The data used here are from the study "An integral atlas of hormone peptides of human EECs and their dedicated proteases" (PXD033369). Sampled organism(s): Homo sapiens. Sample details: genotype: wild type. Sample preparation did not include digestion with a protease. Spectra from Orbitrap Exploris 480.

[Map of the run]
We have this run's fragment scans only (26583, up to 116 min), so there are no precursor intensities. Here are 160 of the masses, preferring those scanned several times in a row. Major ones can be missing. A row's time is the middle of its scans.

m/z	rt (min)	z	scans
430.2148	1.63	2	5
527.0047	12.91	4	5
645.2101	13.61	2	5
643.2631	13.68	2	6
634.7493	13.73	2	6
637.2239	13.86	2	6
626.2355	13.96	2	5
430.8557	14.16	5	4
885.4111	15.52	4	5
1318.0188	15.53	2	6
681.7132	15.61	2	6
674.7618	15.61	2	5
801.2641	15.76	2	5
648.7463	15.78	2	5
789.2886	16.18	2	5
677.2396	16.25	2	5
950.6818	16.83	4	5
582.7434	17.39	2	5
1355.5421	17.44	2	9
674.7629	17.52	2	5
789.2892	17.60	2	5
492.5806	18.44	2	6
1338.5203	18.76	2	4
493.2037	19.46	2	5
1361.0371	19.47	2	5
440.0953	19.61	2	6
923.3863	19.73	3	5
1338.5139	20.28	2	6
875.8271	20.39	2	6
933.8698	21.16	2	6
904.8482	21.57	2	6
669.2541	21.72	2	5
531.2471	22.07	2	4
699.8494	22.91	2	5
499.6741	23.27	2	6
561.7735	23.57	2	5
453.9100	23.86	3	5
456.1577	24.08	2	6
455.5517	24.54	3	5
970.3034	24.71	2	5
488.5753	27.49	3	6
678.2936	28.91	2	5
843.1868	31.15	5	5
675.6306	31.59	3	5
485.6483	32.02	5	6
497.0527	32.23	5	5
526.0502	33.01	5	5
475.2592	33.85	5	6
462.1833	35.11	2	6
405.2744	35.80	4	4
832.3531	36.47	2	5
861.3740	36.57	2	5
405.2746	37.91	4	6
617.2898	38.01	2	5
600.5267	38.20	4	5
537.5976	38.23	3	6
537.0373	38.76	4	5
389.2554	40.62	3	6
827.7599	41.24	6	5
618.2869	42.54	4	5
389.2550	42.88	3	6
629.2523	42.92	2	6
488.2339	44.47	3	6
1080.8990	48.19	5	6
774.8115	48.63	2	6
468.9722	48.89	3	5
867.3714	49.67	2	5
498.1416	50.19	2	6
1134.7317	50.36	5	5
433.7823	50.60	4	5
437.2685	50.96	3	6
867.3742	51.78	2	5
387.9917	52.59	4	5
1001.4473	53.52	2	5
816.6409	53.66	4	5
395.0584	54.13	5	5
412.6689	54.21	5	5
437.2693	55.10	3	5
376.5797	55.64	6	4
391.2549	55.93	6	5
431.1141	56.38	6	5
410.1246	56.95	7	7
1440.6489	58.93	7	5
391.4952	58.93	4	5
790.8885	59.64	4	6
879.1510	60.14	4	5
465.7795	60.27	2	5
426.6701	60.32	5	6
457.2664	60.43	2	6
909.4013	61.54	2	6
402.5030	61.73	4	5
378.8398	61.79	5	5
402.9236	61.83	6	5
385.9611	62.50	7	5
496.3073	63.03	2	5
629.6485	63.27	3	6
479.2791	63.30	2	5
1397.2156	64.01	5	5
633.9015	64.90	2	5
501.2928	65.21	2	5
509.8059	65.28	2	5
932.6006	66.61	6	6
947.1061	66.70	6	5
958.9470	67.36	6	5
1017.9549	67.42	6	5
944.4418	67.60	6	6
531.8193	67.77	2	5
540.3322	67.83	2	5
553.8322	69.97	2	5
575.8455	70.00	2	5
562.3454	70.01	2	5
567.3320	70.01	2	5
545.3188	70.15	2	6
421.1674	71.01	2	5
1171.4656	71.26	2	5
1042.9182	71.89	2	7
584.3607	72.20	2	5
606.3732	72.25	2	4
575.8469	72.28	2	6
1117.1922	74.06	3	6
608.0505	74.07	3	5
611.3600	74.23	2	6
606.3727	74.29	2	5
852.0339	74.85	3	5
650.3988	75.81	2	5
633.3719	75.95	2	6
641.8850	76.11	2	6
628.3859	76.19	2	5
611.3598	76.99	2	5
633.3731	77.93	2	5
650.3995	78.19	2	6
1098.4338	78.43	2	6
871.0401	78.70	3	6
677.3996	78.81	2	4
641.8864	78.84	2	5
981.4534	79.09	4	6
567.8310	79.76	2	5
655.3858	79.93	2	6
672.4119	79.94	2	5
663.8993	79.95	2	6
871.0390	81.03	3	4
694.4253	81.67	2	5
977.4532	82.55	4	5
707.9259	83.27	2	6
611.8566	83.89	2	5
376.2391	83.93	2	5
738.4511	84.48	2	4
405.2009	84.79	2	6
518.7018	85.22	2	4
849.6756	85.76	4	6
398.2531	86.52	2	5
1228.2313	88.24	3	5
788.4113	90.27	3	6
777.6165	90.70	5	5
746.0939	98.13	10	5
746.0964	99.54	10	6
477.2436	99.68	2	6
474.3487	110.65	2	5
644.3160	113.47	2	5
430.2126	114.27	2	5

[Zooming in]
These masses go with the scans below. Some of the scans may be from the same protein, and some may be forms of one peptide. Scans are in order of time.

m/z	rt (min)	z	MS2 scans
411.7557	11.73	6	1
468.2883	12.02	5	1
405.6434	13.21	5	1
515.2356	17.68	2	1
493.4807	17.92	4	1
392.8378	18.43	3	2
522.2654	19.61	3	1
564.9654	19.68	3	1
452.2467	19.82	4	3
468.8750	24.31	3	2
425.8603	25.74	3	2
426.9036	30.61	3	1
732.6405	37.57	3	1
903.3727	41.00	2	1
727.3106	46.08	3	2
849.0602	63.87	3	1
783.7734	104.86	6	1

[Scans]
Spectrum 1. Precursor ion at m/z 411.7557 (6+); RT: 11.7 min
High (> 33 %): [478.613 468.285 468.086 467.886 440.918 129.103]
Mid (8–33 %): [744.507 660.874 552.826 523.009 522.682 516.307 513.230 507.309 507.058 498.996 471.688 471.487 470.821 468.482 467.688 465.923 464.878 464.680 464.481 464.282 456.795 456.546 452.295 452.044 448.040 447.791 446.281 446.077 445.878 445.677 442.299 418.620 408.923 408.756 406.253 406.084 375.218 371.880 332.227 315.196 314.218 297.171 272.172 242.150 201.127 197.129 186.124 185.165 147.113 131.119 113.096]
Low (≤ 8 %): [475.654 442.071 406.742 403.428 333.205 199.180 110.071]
Explained peaks: 147.113 y1 | 332.227 y3 | 744.507 y7 | 470.821 y9++ | 314.218 y9+++ | 418.620 y12+++ | 442.299 y13+++ | 498.996 y15+++ | 522.682 y16+++ | 242.150 b2 | 129.103 y1-H2O | 408.756 p-H2O^6 | 408.923 p-NH3^6
Leading candidate: LQAKSDEKAAVAGKKPVVGKKGKK
How sure: fairly confident
From: Large ribosomal subunit protein uL4 (RPL4, P36578)

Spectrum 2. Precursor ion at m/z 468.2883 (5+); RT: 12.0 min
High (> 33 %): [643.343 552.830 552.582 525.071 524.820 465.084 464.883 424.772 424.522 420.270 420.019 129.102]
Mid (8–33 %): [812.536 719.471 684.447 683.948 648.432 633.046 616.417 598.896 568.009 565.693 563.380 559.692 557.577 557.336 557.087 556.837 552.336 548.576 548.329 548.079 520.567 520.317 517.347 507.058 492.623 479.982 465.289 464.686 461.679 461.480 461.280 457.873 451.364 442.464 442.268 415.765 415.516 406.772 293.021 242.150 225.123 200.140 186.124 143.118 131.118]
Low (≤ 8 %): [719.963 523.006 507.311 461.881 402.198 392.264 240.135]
Compared with scan 1, this peptide measures about 128.09 Da lighter. The peaks in common include that scan's b2. Shifted by that mass, divided by the ion's charge: scan 1's y7 to 616.417 (y6 here), y9++ to 406.772 (y8++ here), y16+++ to 479.982 (y15+++ here).
Explained peaks: 517.347 y5 | 616.417 y6 | 812.536 y8 | 406.772 y8++ | 563.380 y11++ | 598.896 y12++ | 648.432 y13++ | 683.948 y14++ | 719.471 y15++ | 479.982 y15+++ | 565.693 y17+++ | 633.046 y19+++ | 242.150 b2 | 643.343 b6 | 129.102 y1-H2O | 186.124 y2-H2O | 225.123 b2-NH3 | 464.686 p-H2O^5 | 464.883 p-NH3^5 | 402.198 int(AKSD) | 465.084 p-NH3^5 M+1 | 465.289 p-NH3^5 M+2 | 684.447 y14++ M+1
Leading candidate: LQAKSDEKAAVAGKKPVVGKKGK
How sure: confident
From: Large ribosomal subunit protein uL4 (RPL4, P36578)

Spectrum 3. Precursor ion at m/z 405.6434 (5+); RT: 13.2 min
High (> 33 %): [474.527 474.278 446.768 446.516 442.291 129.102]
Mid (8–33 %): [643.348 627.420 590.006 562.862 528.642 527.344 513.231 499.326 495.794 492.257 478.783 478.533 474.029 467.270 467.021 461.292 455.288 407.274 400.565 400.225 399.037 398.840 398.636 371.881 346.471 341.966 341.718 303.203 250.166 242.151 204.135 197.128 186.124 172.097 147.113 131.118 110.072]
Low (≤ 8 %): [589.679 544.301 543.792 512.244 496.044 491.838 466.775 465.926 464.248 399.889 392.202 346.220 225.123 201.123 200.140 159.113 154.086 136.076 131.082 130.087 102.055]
Compared with scan 2, this peptide measures about 313.22 Da lighter. The peaks in common include that scan's b2 and b6. Shifted by that mass, divided by the ion's charge: scan 2's y8++ to 250.166 (y5++ here), y12++ to 442.291 (y9++ here), y14++ to 527.344 (y11++ here), y15++ to 562.862 (y12++ here), y17+++ to 461.292 (y14+++ here).
Explained peaks: 147.113 y1 | 204.135 y2 | 303.203 y3 | 499.326 y5 | 250.166 y5++ | 627.420 y6 | 442.291 y9++ | 527.344 y11++ | 562.862 y12++ | 461.292 y14+++ | 528.642 y16+++ | 242.151 b2 | 643.348 b6 | 129.102 y1-H2O | 130.087 y1-NH3 | 186.124 y2-H2O | 225.123 b2-NH3 | 102.055 imm(E)
Leading candidate: LQAKSDEKAAVAGKKPVVGK
How sure: confident
From: Large ribosomal subunit protein uL4 (RPL4, P36578)

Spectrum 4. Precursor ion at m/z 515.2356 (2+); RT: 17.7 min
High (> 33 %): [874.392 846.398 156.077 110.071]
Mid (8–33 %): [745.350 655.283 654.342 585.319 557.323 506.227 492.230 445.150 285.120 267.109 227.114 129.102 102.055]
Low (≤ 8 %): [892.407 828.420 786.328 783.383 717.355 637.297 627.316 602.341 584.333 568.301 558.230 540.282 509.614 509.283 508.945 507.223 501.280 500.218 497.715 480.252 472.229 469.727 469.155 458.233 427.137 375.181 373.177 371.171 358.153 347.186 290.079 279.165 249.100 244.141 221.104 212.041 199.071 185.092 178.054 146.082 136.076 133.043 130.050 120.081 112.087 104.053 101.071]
Explained peaks: 156.077 y1 | 285.120 y2 | 445.150 y3 | 558.230 y4 | 655.283 y5 | 786.328 y6 | 244.141 b2 | 375.181 b3 | 472.229 b4 | 585.319 b5 | 745.350 b6 | 373.177 b6++ | 874.392 b7 | 267.109 y2-H2O | 427.137 y3-H2O | 227.114 b2-NH3 | 358.153 b3-NH3 | 347.186 a3 | 557.323 a5 | 717.355 a6 | 846.398 a7 | 506.227 p-H2O++ | 290.079 int(C(cam)E) | 500.218 int(PIC(cam)E) | 102.055 imm(E) | 104.053 imm(M) | 110.071 imm(H) | 112.087 imm(R-NH3) | 133.043 imm(C(cam))
Leading candidate: SRMPIC(cam)EH
How sure: confident
From: Serine protease inhibitor Kazal-type 4 (SPINK4, O60575)

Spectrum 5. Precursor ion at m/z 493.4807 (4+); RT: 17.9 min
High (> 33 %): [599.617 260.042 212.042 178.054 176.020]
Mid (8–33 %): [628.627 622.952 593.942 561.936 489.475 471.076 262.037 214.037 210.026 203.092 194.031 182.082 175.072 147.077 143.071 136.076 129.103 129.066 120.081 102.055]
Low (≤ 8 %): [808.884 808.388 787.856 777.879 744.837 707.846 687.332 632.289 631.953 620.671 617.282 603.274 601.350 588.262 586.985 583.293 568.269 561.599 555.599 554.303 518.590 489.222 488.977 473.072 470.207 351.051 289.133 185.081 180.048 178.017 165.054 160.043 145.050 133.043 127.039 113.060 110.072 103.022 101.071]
Explained peaks: 182.082 y1 | 470.207 y3 | 583.293 y4 | 518.590 y11+++ | 561.599 y12+++ | 599.617 y13+++ | 628.627 y14+++ | 175.072 b2 | 147.077 a2 | 488.977 p-H2O++++ | 489.222 p-NH3++++ | 101.071 imm(Q) | 102.055 imm(E) | 110.072 imm(H) | 120.081 imm(F) | 133.043 imm(C(cam)) | 136.076 imm(Y) | 489.475 p-NH3++++ M+1 | 561.936 y12+++ M+1
Leading candidate: SSNEC(cam)NKRQHFLC(cam)KY
How sure: confident
From: Regenerating islet-derived protein 4 (REG4, Q9BYZ8)

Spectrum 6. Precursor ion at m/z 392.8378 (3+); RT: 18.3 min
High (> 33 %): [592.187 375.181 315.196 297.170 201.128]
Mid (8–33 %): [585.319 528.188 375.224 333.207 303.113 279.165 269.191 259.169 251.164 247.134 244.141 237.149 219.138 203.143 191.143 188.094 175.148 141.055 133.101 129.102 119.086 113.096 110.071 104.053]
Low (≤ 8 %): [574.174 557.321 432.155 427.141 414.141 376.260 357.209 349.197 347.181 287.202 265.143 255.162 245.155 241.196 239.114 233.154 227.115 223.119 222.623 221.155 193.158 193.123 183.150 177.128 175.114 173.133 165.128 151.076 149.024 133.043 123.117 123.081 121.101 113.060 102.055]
Compared with scan 4, the neutral mass is about 147.03 Da heavier. Shared peaks include that scan's b2, b3 and b5. Moved by the same mass: that scan's y1 to 303.113 (y2 here), y2 to 432.155 (y3 here), y3 to 592.187 (y4 here).
Explained peaks: 303.113 y2 | 432.155 y3 | 592.187 y4 | 244.141 b2 | 375.181 b3 | 188.094 b3++ | 585.319 b5 | 239.114 y2-CH4SO | 414.141 y3-H2O | 528.188 y4-CH4SO | 574.174 y4-H2O | 227.115 b2-NH3 | 557.321 a5 | 427.141 int(C(cam)EH) | 102.055 imm(E) | 104.053 imm(M) | 110.071 imm(H) | 133.043 imm(C(cam))
Leading candidate: SRMPIC(cam)EHM(ox)
How sure: confident
From: Serine protease inhibitor Kazal-type 4 (SPINK4, O60575)

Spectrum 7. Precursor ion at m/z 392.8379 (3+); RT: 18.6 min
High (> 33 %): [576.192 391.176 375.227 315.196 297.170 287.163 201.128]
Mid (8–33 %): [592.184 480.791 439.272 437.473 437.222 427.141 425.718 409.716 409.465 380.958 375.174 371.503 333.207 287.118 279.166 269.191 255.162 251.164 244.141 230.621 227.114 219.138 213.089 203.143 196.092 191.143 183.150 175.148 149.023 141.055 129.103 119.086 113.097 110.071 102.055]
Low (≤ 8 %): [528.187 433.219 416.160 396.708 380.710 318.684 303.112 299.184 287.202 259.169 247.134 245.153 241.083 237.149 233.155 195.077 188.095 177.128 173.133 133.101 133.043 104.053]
Explained peaks: 287.118 y2 | 416.160 y3 | 576.192 y4 | 244.141 b2 | 391.176 b3 | 196.092 b3++ | 227.114 b2-NH3 | 371.503 p-CH4SO+++ | 427.141 int(C(cam)EH) | 102.055 imm(E) | 104.053 imm(M) | 110.071 imm(H) | 133.043 imm(C(cam))
Leading candidate: SRM(ox)PIC(cam)EHM
How sure: confident
From: Serine protease inhibitor Kazal-type 4 (SPINK4, O60575)

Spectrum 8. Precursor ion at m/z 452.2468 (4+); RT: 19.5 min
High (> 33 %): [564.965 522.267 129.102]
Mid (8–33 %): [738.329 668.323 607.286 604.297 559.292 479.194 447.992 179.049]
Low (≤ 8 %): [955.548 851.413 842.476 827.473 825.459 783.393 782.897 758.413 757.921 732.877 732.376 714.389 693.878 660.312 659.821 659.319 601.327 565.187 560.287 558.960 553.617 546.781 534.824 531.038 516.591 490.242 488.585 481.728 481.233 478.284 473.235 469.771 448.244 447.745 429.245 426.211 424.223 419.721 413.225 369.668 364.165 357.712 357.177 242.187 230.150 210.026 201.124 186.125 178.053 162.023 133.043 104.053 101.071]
Explained peaks: 179.049 y1 | 364.165 y3 | 479.194 y4 | 607.286 y5 | 738.329 y6 | 369.668 y6++ | 851.413 y7 | 426.211 y7++ | 490.242 y8++ | 546.781 y9++ | 604.297 y10++ | 668.323 y11++ | 732.376 y12++ | 488.585 y12+++ | 782.897 y13++ | 522.267 y13+++ | 564.965 y14+++ | 242.187 b2 | 357.712 b6++ | 478.284 b8++ | 534.824 b9++ | 481.233 y8-H2O++ | 481.728 y8-NH3++ | 659.319 y11-H2O++ | 469.771 b8-NH3++ | 447.745 p-H2O++++ | 447.992 p-NH3++++ | 186.125 int(GK) | 230.150 int(KT) | 357.177 int(QDI) | 429.245 int(KDGK) | 473.235 int(TKQD) | 101.071 imm(Q) | 104.053 imm(M) | 133.043 imm(C(cam)) | 448.244 p-NH3++++ M+1 | 732.877 y12++ M+1 | 783.393 y13++ M+1
Leading candidate: IKTKQDIQIMKDGKC(cam)
How sure: confident
From: Serine protease inhibitor Kazal-type 4 (SPINK4, O60575)

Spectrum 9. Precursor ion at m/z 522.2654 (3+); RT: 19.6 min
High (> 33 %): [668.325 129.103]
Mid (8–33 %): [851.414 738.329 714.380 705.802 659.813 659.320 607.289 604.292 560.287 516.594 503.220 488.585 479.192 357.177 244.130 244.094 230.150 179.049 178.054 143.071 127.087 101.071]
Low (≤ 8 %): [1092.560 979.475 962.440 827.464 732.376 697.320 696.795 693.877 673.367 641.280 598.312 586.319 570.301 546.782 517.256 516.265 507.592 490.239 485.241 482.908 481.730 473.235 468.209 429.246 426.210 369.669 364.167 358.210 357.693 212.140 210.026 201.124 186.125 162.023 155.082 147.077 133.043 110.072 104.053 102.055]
Against scan 8, this peptide measures about 241.18 Da lighter. The peaks in common include that scan's y7, y7++, y8++, y9++, y10++, y11++, y12++ and y12+++. Moved by the same mass, divided by the ion's charge: scan 8's b8++ to 357.693 (b6++ here).
Explained peaks: 179.049 y1 | 364.167 y3 | 479.192 y4 | 607.289 y5 | 738.329 y6 | 369.669 y6++ | 851.414 y7 | 426.210 y7++ | 979.475 y8 | 490.239 y8++ | 1092.560 y9 | 546.782 y9++ | 604.292 y10++ | 668.325 y11++ | 732.376 y12++ | 488.585 y12+++ | 230.150 b2 | 358.210 b3 | 473.235 b4 | 586.319 b5 | 714.380 b6 | 357.693 b6++ | 827.464 b7 | 693.877 b12++ | 962.440 y8-NH3 | 481.730 y8-NH3++ | 659.320 y11-H2O++ | 659.813 y11-NH3++ | 212.140 b2-H2O | 516.265 p-H2O+++ | 516.594 p-NH3+++ | 186.125 int(GK) | 244.094 int(QD) | 244.130 int(KD) | 357.177 int(QDI) | 429.246 int(KDGK) | 101.071 imm(Q) | 104.053 imm(M) | 133.043 imm(C(cam))
Leading candidate: TKQDIQIMKDGKC(cam)
How sure: confident
From: Serine protease inhibitor Kazal-type 4 (SPINK4, O60575)

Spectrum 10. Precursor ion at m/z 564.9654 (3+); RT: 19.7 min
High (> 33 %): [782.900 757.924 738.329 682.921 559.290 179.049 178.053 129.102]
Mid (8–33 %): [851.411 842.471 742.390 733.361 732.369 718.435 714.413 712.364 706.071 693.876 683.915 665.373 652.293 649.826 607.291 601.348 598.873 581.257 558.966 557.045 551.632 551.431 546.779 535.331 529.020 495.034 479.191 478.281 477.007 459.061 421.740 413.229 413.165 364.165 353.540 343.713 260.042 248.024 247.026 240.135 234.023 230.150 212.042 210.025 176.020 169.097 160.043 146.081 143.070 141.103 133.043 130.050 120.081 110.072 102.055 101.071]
Against scan 8, this peptide measures about 113.08 Da lighter. The peaks in common include scan 8's y3, y4, y5, y6, y7, y9++, y12++ and y13++. Moved by the same mass, divided by the ion's charge: that scan's b8++ to 421.740 (b7++ here), b9++ to 478.281 (b8++ here).
Explained peaks: 179.049 y1 | 364.165 y3 | 479.191 y4 | 607.291 y5 | 738.329 y6 | 851.411 y7 | 546.779 y9++ | 732.369 y12++ | 782.900 y13++ | 230.150 b2 | 714.413 b6 | 842.471 b7 | 421.740 b7++ | 478.281 b8++ | 665.373 b11++ | 693.876 b12++ | 757.924 b13++ | 413.229 b7-NH3++ | 558.966 p-H2O+++ | 559.290 p-NH3+++ | 101.071 imm(Q) | 133.043 imm(C(cam))
Leading candidate: KTKQDIQIMKDGKC(cam)
How sure: confident
From: Serine protease inhibitor Kazal-type 4 (SPINK4, O60575)

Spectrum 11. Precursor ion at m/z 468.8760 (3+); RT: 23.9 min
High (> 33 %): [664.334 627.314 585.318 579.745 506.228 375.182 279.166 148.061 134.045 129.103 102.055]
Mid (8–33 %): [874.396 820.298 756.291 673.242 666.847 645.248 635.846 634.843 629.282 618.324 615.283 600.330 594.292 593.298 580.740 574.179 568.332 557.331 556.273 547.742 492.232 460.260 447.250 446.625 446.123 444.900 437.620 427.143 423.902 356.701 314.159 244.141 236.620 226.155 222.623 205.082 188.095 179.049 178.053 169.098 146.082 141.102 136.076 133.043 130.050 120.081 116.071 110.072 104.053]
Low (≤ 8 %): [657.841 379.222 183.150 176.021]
Compared with scan 6, the neutral mass is about 228.11 Da heavier. Recurring here: that scan's b2, b3, b3++ and b5. Moved by the same mass: scan 6's y4 to 820.298 (y6 here).
Explained peaks: 148.061 y1 | 820.298 y6 | 244.141 b2 | 375.182 b3 | 188.095 b3++ | 236.620 b4++ | 585.318 b5 | 874.396 b7 | 506.228 b8++ | 579.745 b9++ | 629.282 b10++ | 130.050 y1-H2O | 427.143 int(C(cam)EH) | 574.179 int(C(cam)EHM(ox)) | 102.055 imm(E) | 104.053 imm(M) | 110.072 imm(H) | 133.043 imm(C(cam))
Leading candidate: SRMPIC(cam)EHM(ox)VE
How sure: confident
From: Serine protease inhibitor Kazal-type 4 (SPINK4, O60575)

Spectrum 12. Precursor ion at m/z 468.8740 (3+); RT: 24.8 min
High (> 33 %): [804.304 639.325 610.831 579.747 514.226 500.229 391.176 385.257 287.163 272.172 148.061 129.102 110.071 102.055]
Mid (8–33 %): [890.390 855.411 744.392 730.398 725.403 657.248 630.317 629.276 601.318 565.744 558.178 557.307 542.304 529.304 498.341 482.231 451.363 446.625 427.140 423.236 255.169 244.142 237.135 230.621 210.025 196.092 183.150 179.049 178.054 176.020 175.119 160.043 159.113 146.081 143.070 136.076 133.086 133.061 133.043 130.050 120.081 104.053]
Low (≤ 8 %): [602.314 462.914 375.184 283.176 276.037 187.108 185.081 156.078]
Same precursor as scan 11. A modification may sit on another residue here, which would move the fragments between the two sites. Shared peaks include scan 11's b2, b9++, b10++ and y1.
Explained peaks: 148.061 y1 | 804.304 y6 | 244.142 b2 | 391.176 b3 | 196.092 b3++ | 601.318 b5 | 890.390 b7 | 514.226 b8++ | 579.747 b9++ | 629.276 b10++ | 130.050 y1-H2O | 427.140 int(C(cam)EH) | 558.178 int(C(cam)EHM) | 102.055 imm(E) | 104.053 imm(M) | 110.071 imm(H) | 133.043 imm(C(cam))
Leading candidate: SRM(ox)PIC(cam)EHMVE
How sure: confident
From: Serine protease inhibitor Kazal-type 4 (SPINK4, O60575)

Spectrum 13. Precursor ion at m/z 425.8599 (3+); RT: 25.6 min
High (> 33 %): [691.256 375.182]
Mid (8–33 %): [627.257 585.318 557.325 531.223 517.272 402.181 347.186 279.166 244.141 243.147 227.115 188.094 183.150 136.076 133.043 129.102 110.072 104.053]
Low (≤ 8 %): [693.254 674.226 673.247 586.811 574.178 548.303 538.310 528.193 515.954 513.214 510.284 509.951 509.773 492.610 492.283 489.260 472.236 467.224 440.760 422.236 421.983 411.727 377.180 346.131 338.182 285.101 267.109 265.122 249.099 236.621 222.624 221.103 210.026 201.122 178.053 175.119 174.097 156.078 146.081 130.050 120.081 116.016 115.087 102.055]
Against scan 6, the neutral mass is about 99.07 Da heavier. Recurring here: scan 6's b2, b3, b3++ and b5. Moved by the same mass: that scan's y2 to 402.181 (y3 here), y3 to 531.223 (y4 here), y4 to 691.256 (y5 here).
Explained peaks: 265.122 y2 | 402.181 y3 | 531.223 y4 | 691.256 y5 | 346.131 y5++ | 244.141 b2 | 375.182 b3 | 188.094 b3++ | 472.236 b4 | 236.621 b4++ | 585.318 b5 | 201.122 y2-CH4SO | 338.182 y3-CH4SO | 467.224 y4-CH4SO | 513.214 y4-H2O | 627.257 y5-CH4SO | 673.247 y5-H2O | 227.115 b2-NH3 | 347.186 a3 | 557.325 a5 | 249.099 int(EH-H2O) | 267.109 int(EH) | 285.101 int(HM(ox)) | 574.178 int(C(cam)EHM(ox)) | 102.055 imm(E) | 104.053 imm(M) | 110.072 imm(H) | 133.043 imm(C(cam))
Leading candidate: SRMPIC(cam)EHM(ox)V
How sure: confident
From: Serine protease inhibitor Kazal-type 4 (SPINK4, O60575)

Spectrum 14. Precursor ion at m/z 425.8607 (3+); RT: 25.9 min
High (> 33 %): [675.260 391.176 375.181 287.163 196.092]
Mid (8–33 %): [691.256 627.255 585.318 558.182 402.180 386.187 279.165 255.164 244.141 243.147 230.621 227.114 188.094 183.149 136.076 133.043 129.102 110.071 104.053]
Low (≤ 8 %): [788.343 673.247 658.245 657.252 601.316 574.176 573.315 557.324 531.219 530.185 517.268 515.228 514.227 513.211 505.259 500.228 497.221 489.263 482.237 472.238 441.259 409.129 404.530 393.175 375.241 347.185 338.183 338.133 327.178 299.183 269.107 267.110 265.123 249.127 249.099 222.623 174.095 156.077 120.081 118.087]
Compared with scan 7, this peptide measures about 99.07 Da heavier. The peaks in common include that scan's b2, b3 and b3++. Shifted by that mass: scan 7's y2 to 386.187 (y3 here), y3 to 515.228 (y4 here), y4 to 675.260 (y5 here).
Explained peaks: 118.087 y1 | 249.127 y2 | 386.187 y3 | 515.228 y4 | 675.260 y5 | 338.133 y5++ | 788.343 y6 | 244.141 b2 | 391.176 b3 | 196.092 b3++ | 601.316 b5 | 514.227 b8++ | 497.221 y4-H2O | 657.252 y5-H2O | 227.114 b2-NH3 | 327.178 b3-CH4SO | 573.315 a5 | 404.530 p-CH4SO+++ | 558.182 int(C(cam)EHM) | 104.053 imm(M) | 110.071 imm(H) | 133.043 imm(C(cam))
Leading candidate: SRM(ox)PIC(cam)EHMV
How sure: confident
From: Serine protease inhibitor Kazal-type 4 (SPINK4, O60575)

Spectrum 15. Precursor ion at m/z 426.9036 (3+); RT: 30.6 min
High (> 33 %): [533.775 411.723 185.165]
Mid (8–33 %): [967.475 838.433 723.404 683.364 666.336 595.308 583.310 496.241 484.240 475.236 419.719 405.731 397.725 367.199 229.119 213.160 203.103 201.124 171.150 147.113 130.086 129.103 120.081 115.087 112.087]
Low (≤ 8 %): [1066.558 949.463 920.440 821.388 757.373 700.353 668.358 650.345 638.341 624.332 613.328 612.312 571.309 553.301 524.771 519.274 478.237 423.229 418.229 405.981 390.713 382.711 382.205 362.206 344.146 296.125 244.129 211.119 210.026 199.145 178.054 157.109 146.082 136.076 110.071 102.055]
Explained peaks: 147.113 y1 | 367.199 y3 | 496.241 y4 | 595.308 y5 | 723.404 y6 | 362.206 y6++ | 838.433 y7 | 419.719 y7++ | 967.475 y8 | 484.240 y8++ | 533.775 y9++ | 583.310 y10++ | 213.160 b2 | 129.103 y1-H2O | 130.086 y1-NH3 | 949.463 y8-H2O | 475.236 y8-H2O++ | 524.771 y9-H2O++ | 185.165 a2 | 171.150 int(VV-CO) | 199.145 int(VV) | 201.124 int(VE-CO) | 229.119 int(VE) | 244.129 int(DK) | 344.146 int(VED) | 102.055 imm(E) | 136.076 imm(Y)
Leading candidate: LVVEDKVEGYK
How sure: confident
From: Large ribosomal subunit protein uL4 (RPL4, P36578)

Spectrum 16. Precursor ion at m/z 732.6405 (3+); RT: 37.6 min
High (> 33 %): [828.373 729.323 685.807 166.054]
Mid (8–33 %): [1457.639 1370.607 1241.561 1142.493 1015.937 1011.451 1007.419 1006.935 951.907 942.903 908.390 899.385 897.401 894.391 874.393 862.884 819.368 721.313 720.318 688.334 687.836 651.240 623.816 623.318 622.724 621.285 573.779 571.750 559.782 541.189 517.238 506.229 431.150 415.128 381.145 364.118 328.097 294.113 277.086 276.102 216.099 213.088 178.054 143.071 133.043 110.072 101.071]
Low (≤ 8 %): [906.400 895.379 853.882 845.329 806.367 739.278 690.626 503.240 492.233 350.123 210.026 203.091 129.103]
Explained peaks: 166.054 y1 | 294.113 y2 | 381.145 y3 | 739.278 y6 | 874.393 b7 | 1011.451 b8 | 506.229 b8++ | 1142.493 b9 | 571.750 b9++ | 1241.561 b10 | 621.285 b10++ | 1370.607 b11 | 685.807 b11++ | 1457.639 b12 | 729.323 b12++ | 828.373 b14++ | 908.390 b15++ | 951.907 b16++ | 1015.937 b17++ | 276.102 y2-H2O | 277.086 y2-NH3 | 364.118 y3-NH3 | 720.318 b12-H2O++ | 819.368 b14-H2O++ | 899.385 b15-H2O++ | 942.903 b16-H2O++ | 1006.935 b17-H2O++ | 1007.419 b17-NH3++ | 216.099 int(SQ) | 101.071 imm(Q) | 110.072 imm(H) | 133.043 imm(C(cam))
Leading candidate: SRMPIC(cam)EHMVESPTC(cam)SQM(ox)
How sure: confident
From: Serine protease inhibitor Kazal-type 4 (SPINK4, O60575)

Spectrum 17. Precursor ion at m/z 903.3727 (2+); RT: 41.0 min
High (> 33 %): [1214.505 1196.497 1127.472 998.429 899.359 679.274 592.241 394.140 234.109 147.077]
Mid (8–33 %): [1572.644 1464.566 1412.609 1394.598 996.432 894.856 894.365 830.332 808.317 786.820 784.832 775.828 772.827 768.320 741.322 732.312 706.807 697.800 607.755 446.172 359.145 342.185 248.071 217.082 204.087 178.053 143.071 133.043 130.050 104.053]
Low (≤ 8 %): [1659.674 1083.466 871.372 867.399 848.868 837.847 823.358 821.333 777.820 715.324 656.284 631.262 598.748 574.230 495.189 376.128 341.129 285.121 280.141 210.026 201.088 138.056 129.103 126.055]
Explained peaks: 147.077 y1 | 234.109 y2 | 394.140 y3 | 495.189 y4 | 592.241 y5 | 679.274 y6 | 808.317 y7 | 1464.566 y12 | 837.847 y14++ | 342.185 b3 | 631.262 b5 | 768.320 b6 | 899.359 b7 | 998.429 b8 | 1127.472 b9 | 1214.505 b10 | 607.755 b10++ | 656.284 b11++ | 1412.609 b12 | 706.807 b12++ | 1572.644 b13 | 786.820 b13++ | 1659.674 b14 | 830.332 b14++ | 130.050 y1-NH3 | 217.082 y2-NH3 | 376.128 y3-H2O | 574.230 y5-H2O | 1196.497 b10-H2O | 598.748 b10-H2O++ | 1394.598 b12-H2O | 697.800 b12-H2O++ | 777.820 b13-H2O++ | 821.333 b14-H2O++ | 894.365 p-H2O++ | 894.856 p-NH3++ | 248.071 int(C(cam)S) | 446.172 int(SPTC(cam)) | 104.053 imm(M) | 133.043 imm(C(cam))
Leading candidate: MPIC(cam)EHMVESPTC(cam)SQ
How sure: confident
From: Serine protease inhibitor Kazal-type 4 (SPINK4, O60575)

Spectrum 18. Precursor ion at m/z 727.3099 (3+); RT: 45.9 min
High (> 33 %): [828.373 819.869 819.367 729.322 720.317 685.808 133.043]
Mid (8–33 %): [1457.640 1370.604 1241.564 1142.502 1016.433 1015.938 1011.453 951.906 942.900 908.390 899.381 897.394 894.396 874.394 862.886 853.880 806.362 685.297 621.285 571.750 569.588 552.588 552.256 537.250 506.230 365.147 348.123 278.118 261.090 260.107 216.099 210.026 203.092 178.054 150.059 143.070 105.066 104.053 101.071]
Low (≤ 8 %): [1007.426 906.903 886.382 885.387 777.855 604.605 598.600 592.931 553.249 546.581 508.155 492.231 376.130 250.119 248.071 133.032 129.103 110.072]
Against scan 16, this peptide measures about 15.99 Da lighter. Shared peaks include scan 16's b11, b11++, b12, b12++, b14++, b15++, b16++ and b17++. Shifted by that mass: that scan's y1 to 150.059, y2 to 278.118, y3 to 365.147.
Explained peaks: 150.059 y1 | 278.118 y2 | 365.147 y3 | 874.394 b7 | 1011.453 b8 | 506.230 b8++ | 1142.502 b9 | 571.750 b9++ | 1241.564 b10 | 621.285 b10++ | 1370.604 b11 | 685.808 b11++ | 1457.640 b12 | 729.322 b12++ | 777.855 b13++ | 828.373 b14++ | 908.390 b15++ | 951.906 b16++ | 1015.938 b17++ | 260.107 y2-H2O | 261.090 y2-NH3 | 348.123 y3-NH3 | 508.155 y4-NH3 | 720.317 b12-H2O++ | 819.367 b14-H2O++ | 899.381 b15-H2O++ | 942.900 b16-H2O++ | 1007.426 b17-NH3++ | 216.099 int(SQ) | 248.071 int(C(cam)S) | 376.130 int(C(cam)SQ) | 101.071 imm(Q) | 104.053 imm(M) | 110.072 imm(H) | 133.043 imm(C(cam)) | 819.869 b14-H2O++ M+1 | 1016.433 b17++ M+1
Leading candidate: SRMPIC(cam)EHMVESPTC(cam)SQM
How sure: confident
From: Serine protease inhibitor Kazal-type 4 (SPINK4, O60575)

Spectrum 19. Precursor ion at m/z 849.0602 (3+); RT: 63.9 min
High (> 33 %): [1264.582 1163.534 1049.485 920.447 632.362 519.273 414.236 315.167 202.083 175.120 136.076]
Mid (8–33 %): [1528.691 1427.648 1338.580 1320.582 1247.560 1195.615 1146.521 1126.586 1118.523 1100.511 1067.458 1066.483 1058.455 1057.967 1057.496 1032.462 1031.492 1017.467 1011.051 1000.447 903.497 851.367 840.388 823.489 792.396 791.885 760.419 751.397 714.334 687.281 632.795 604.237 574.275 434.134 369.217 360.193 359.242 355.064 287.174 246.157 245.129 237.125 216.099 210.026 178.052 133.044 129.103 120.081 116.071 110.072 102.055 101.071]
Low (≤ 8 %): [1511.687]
Explained peaks: 175.120 y1 | 246.157 y2 | 359.242 y3 | 519.273 y4 | 632.362 y5 | 760.419 y6 | 920.447 y7 | 1049.485 y8 | 1163.534 y9 | 1264.582 y10 | 632.795 y10++ | 1427.648 y11 | 714.334 y11++ | 1528.691 y12 | 202.083 b2 | 315.167 b3 | 414.236 b4 | 1017.467 b10 | 1118.523 b11 | 1032.462 y8-NH3 | 1247.560 y10-NH3 | 1000.447 b10-NH3 | 1100.511 b11-H2O | 287.174 a3 | 216.099 int(TN) | 434.134 int(C(cam)GTD) | 101.071 imm(Q) | 102.055 imm(E) | 133.044 imm(C(cam)) | 136.076 imm(Y)
Leading candidate: SNLVC(cam)GTDGLTYTNEC(cam)QLC(cam)LAR
How sure: confident
From: Serine protease inhibitor Kazal-type 4 (SPINK4, O60575)

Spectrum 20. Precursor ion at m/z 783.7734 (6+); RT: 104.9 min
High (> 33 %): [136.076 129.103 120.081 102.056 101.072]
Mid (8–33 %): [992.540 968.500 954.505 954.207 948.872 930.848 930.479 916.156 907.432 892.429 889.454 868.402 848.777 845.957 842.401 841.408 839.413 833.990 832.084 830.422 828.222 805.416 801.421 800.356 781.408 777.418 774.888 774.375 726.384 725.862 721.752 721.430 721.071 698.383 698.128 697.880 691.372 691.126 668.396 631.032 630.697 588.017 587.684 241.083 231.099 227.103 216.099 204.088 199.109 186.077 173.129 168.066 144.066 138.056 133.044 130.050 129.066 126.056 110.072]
Explained peaks: none
Leading candidate: not identified

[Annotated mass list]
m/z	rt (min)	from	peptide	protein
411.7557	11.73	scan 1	LQAKSDEKAAVAGKKPVVGKKGKK	RPL4
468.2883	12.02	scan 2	LQAKSDEKAAVAGKKPVVGKKGK	RPL4
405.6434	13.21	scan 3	LQAKSDEKAAVAGKKPVVGK	RPL4
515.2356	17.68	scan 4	SRMPIC(cam)EH	SPINK4
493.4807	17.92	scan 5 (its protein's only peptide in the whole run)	SSNEC(cam)NKRQHFLC(cam)KY	REG4 (rests on one peptide)
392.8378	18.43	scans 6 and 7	SRM(ox)PIC(cam)EHM	SPINK4
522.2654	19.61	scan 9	TKQDIQIMKDGKC(cam)	SPINK4
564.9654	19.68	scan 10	KTKQDIQIMKDGKC(cam)	SPINK4
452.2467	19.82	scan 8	IKTKQDIQIMKDGKC(cam)	SPINK4
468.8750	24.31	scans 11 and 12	SRM(ox)PIC(cam)EHMVE	SPINK4
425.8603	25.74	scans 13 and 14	SRMPIC(cam)EHM(ox)V	SPINK4
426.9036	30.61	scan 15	LVVEDKVEGYK	RPL4
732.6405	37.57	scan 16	SRMPIC(cam)EHMVESPTC(cam)SQM(ox)	SPINK4
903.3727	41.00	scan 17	MPIC(cam)EHMVESPTC(cam)SQ	SPINK4
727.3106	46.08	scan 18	SRMPIC(cam)EHMVESPTC(cam)SQM	SPINK4
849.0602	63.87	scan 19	SNLVC(cam)GTDGLTYTNEC(cam)QLC(cam)LAR	SPINK4
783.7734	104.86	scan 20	unknown	-

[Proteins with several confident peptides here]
- Scans 1, 2, 3 and 15: 4 peptides of Large ribosomal subunit protein uL4 (RPL4, P36578). These scans cover residues 152-162 and 361-384 of its 427 residues.
- Scans 4, 6, 7, 8, 9, 10, 11, 12, 13, 14, 16, 17, 18 and 19: 10 peptides of Serine protease inhibitor Kazal-type 4 (SPINK4, O60575). These scans cover residues 32-86 of its 86 residues.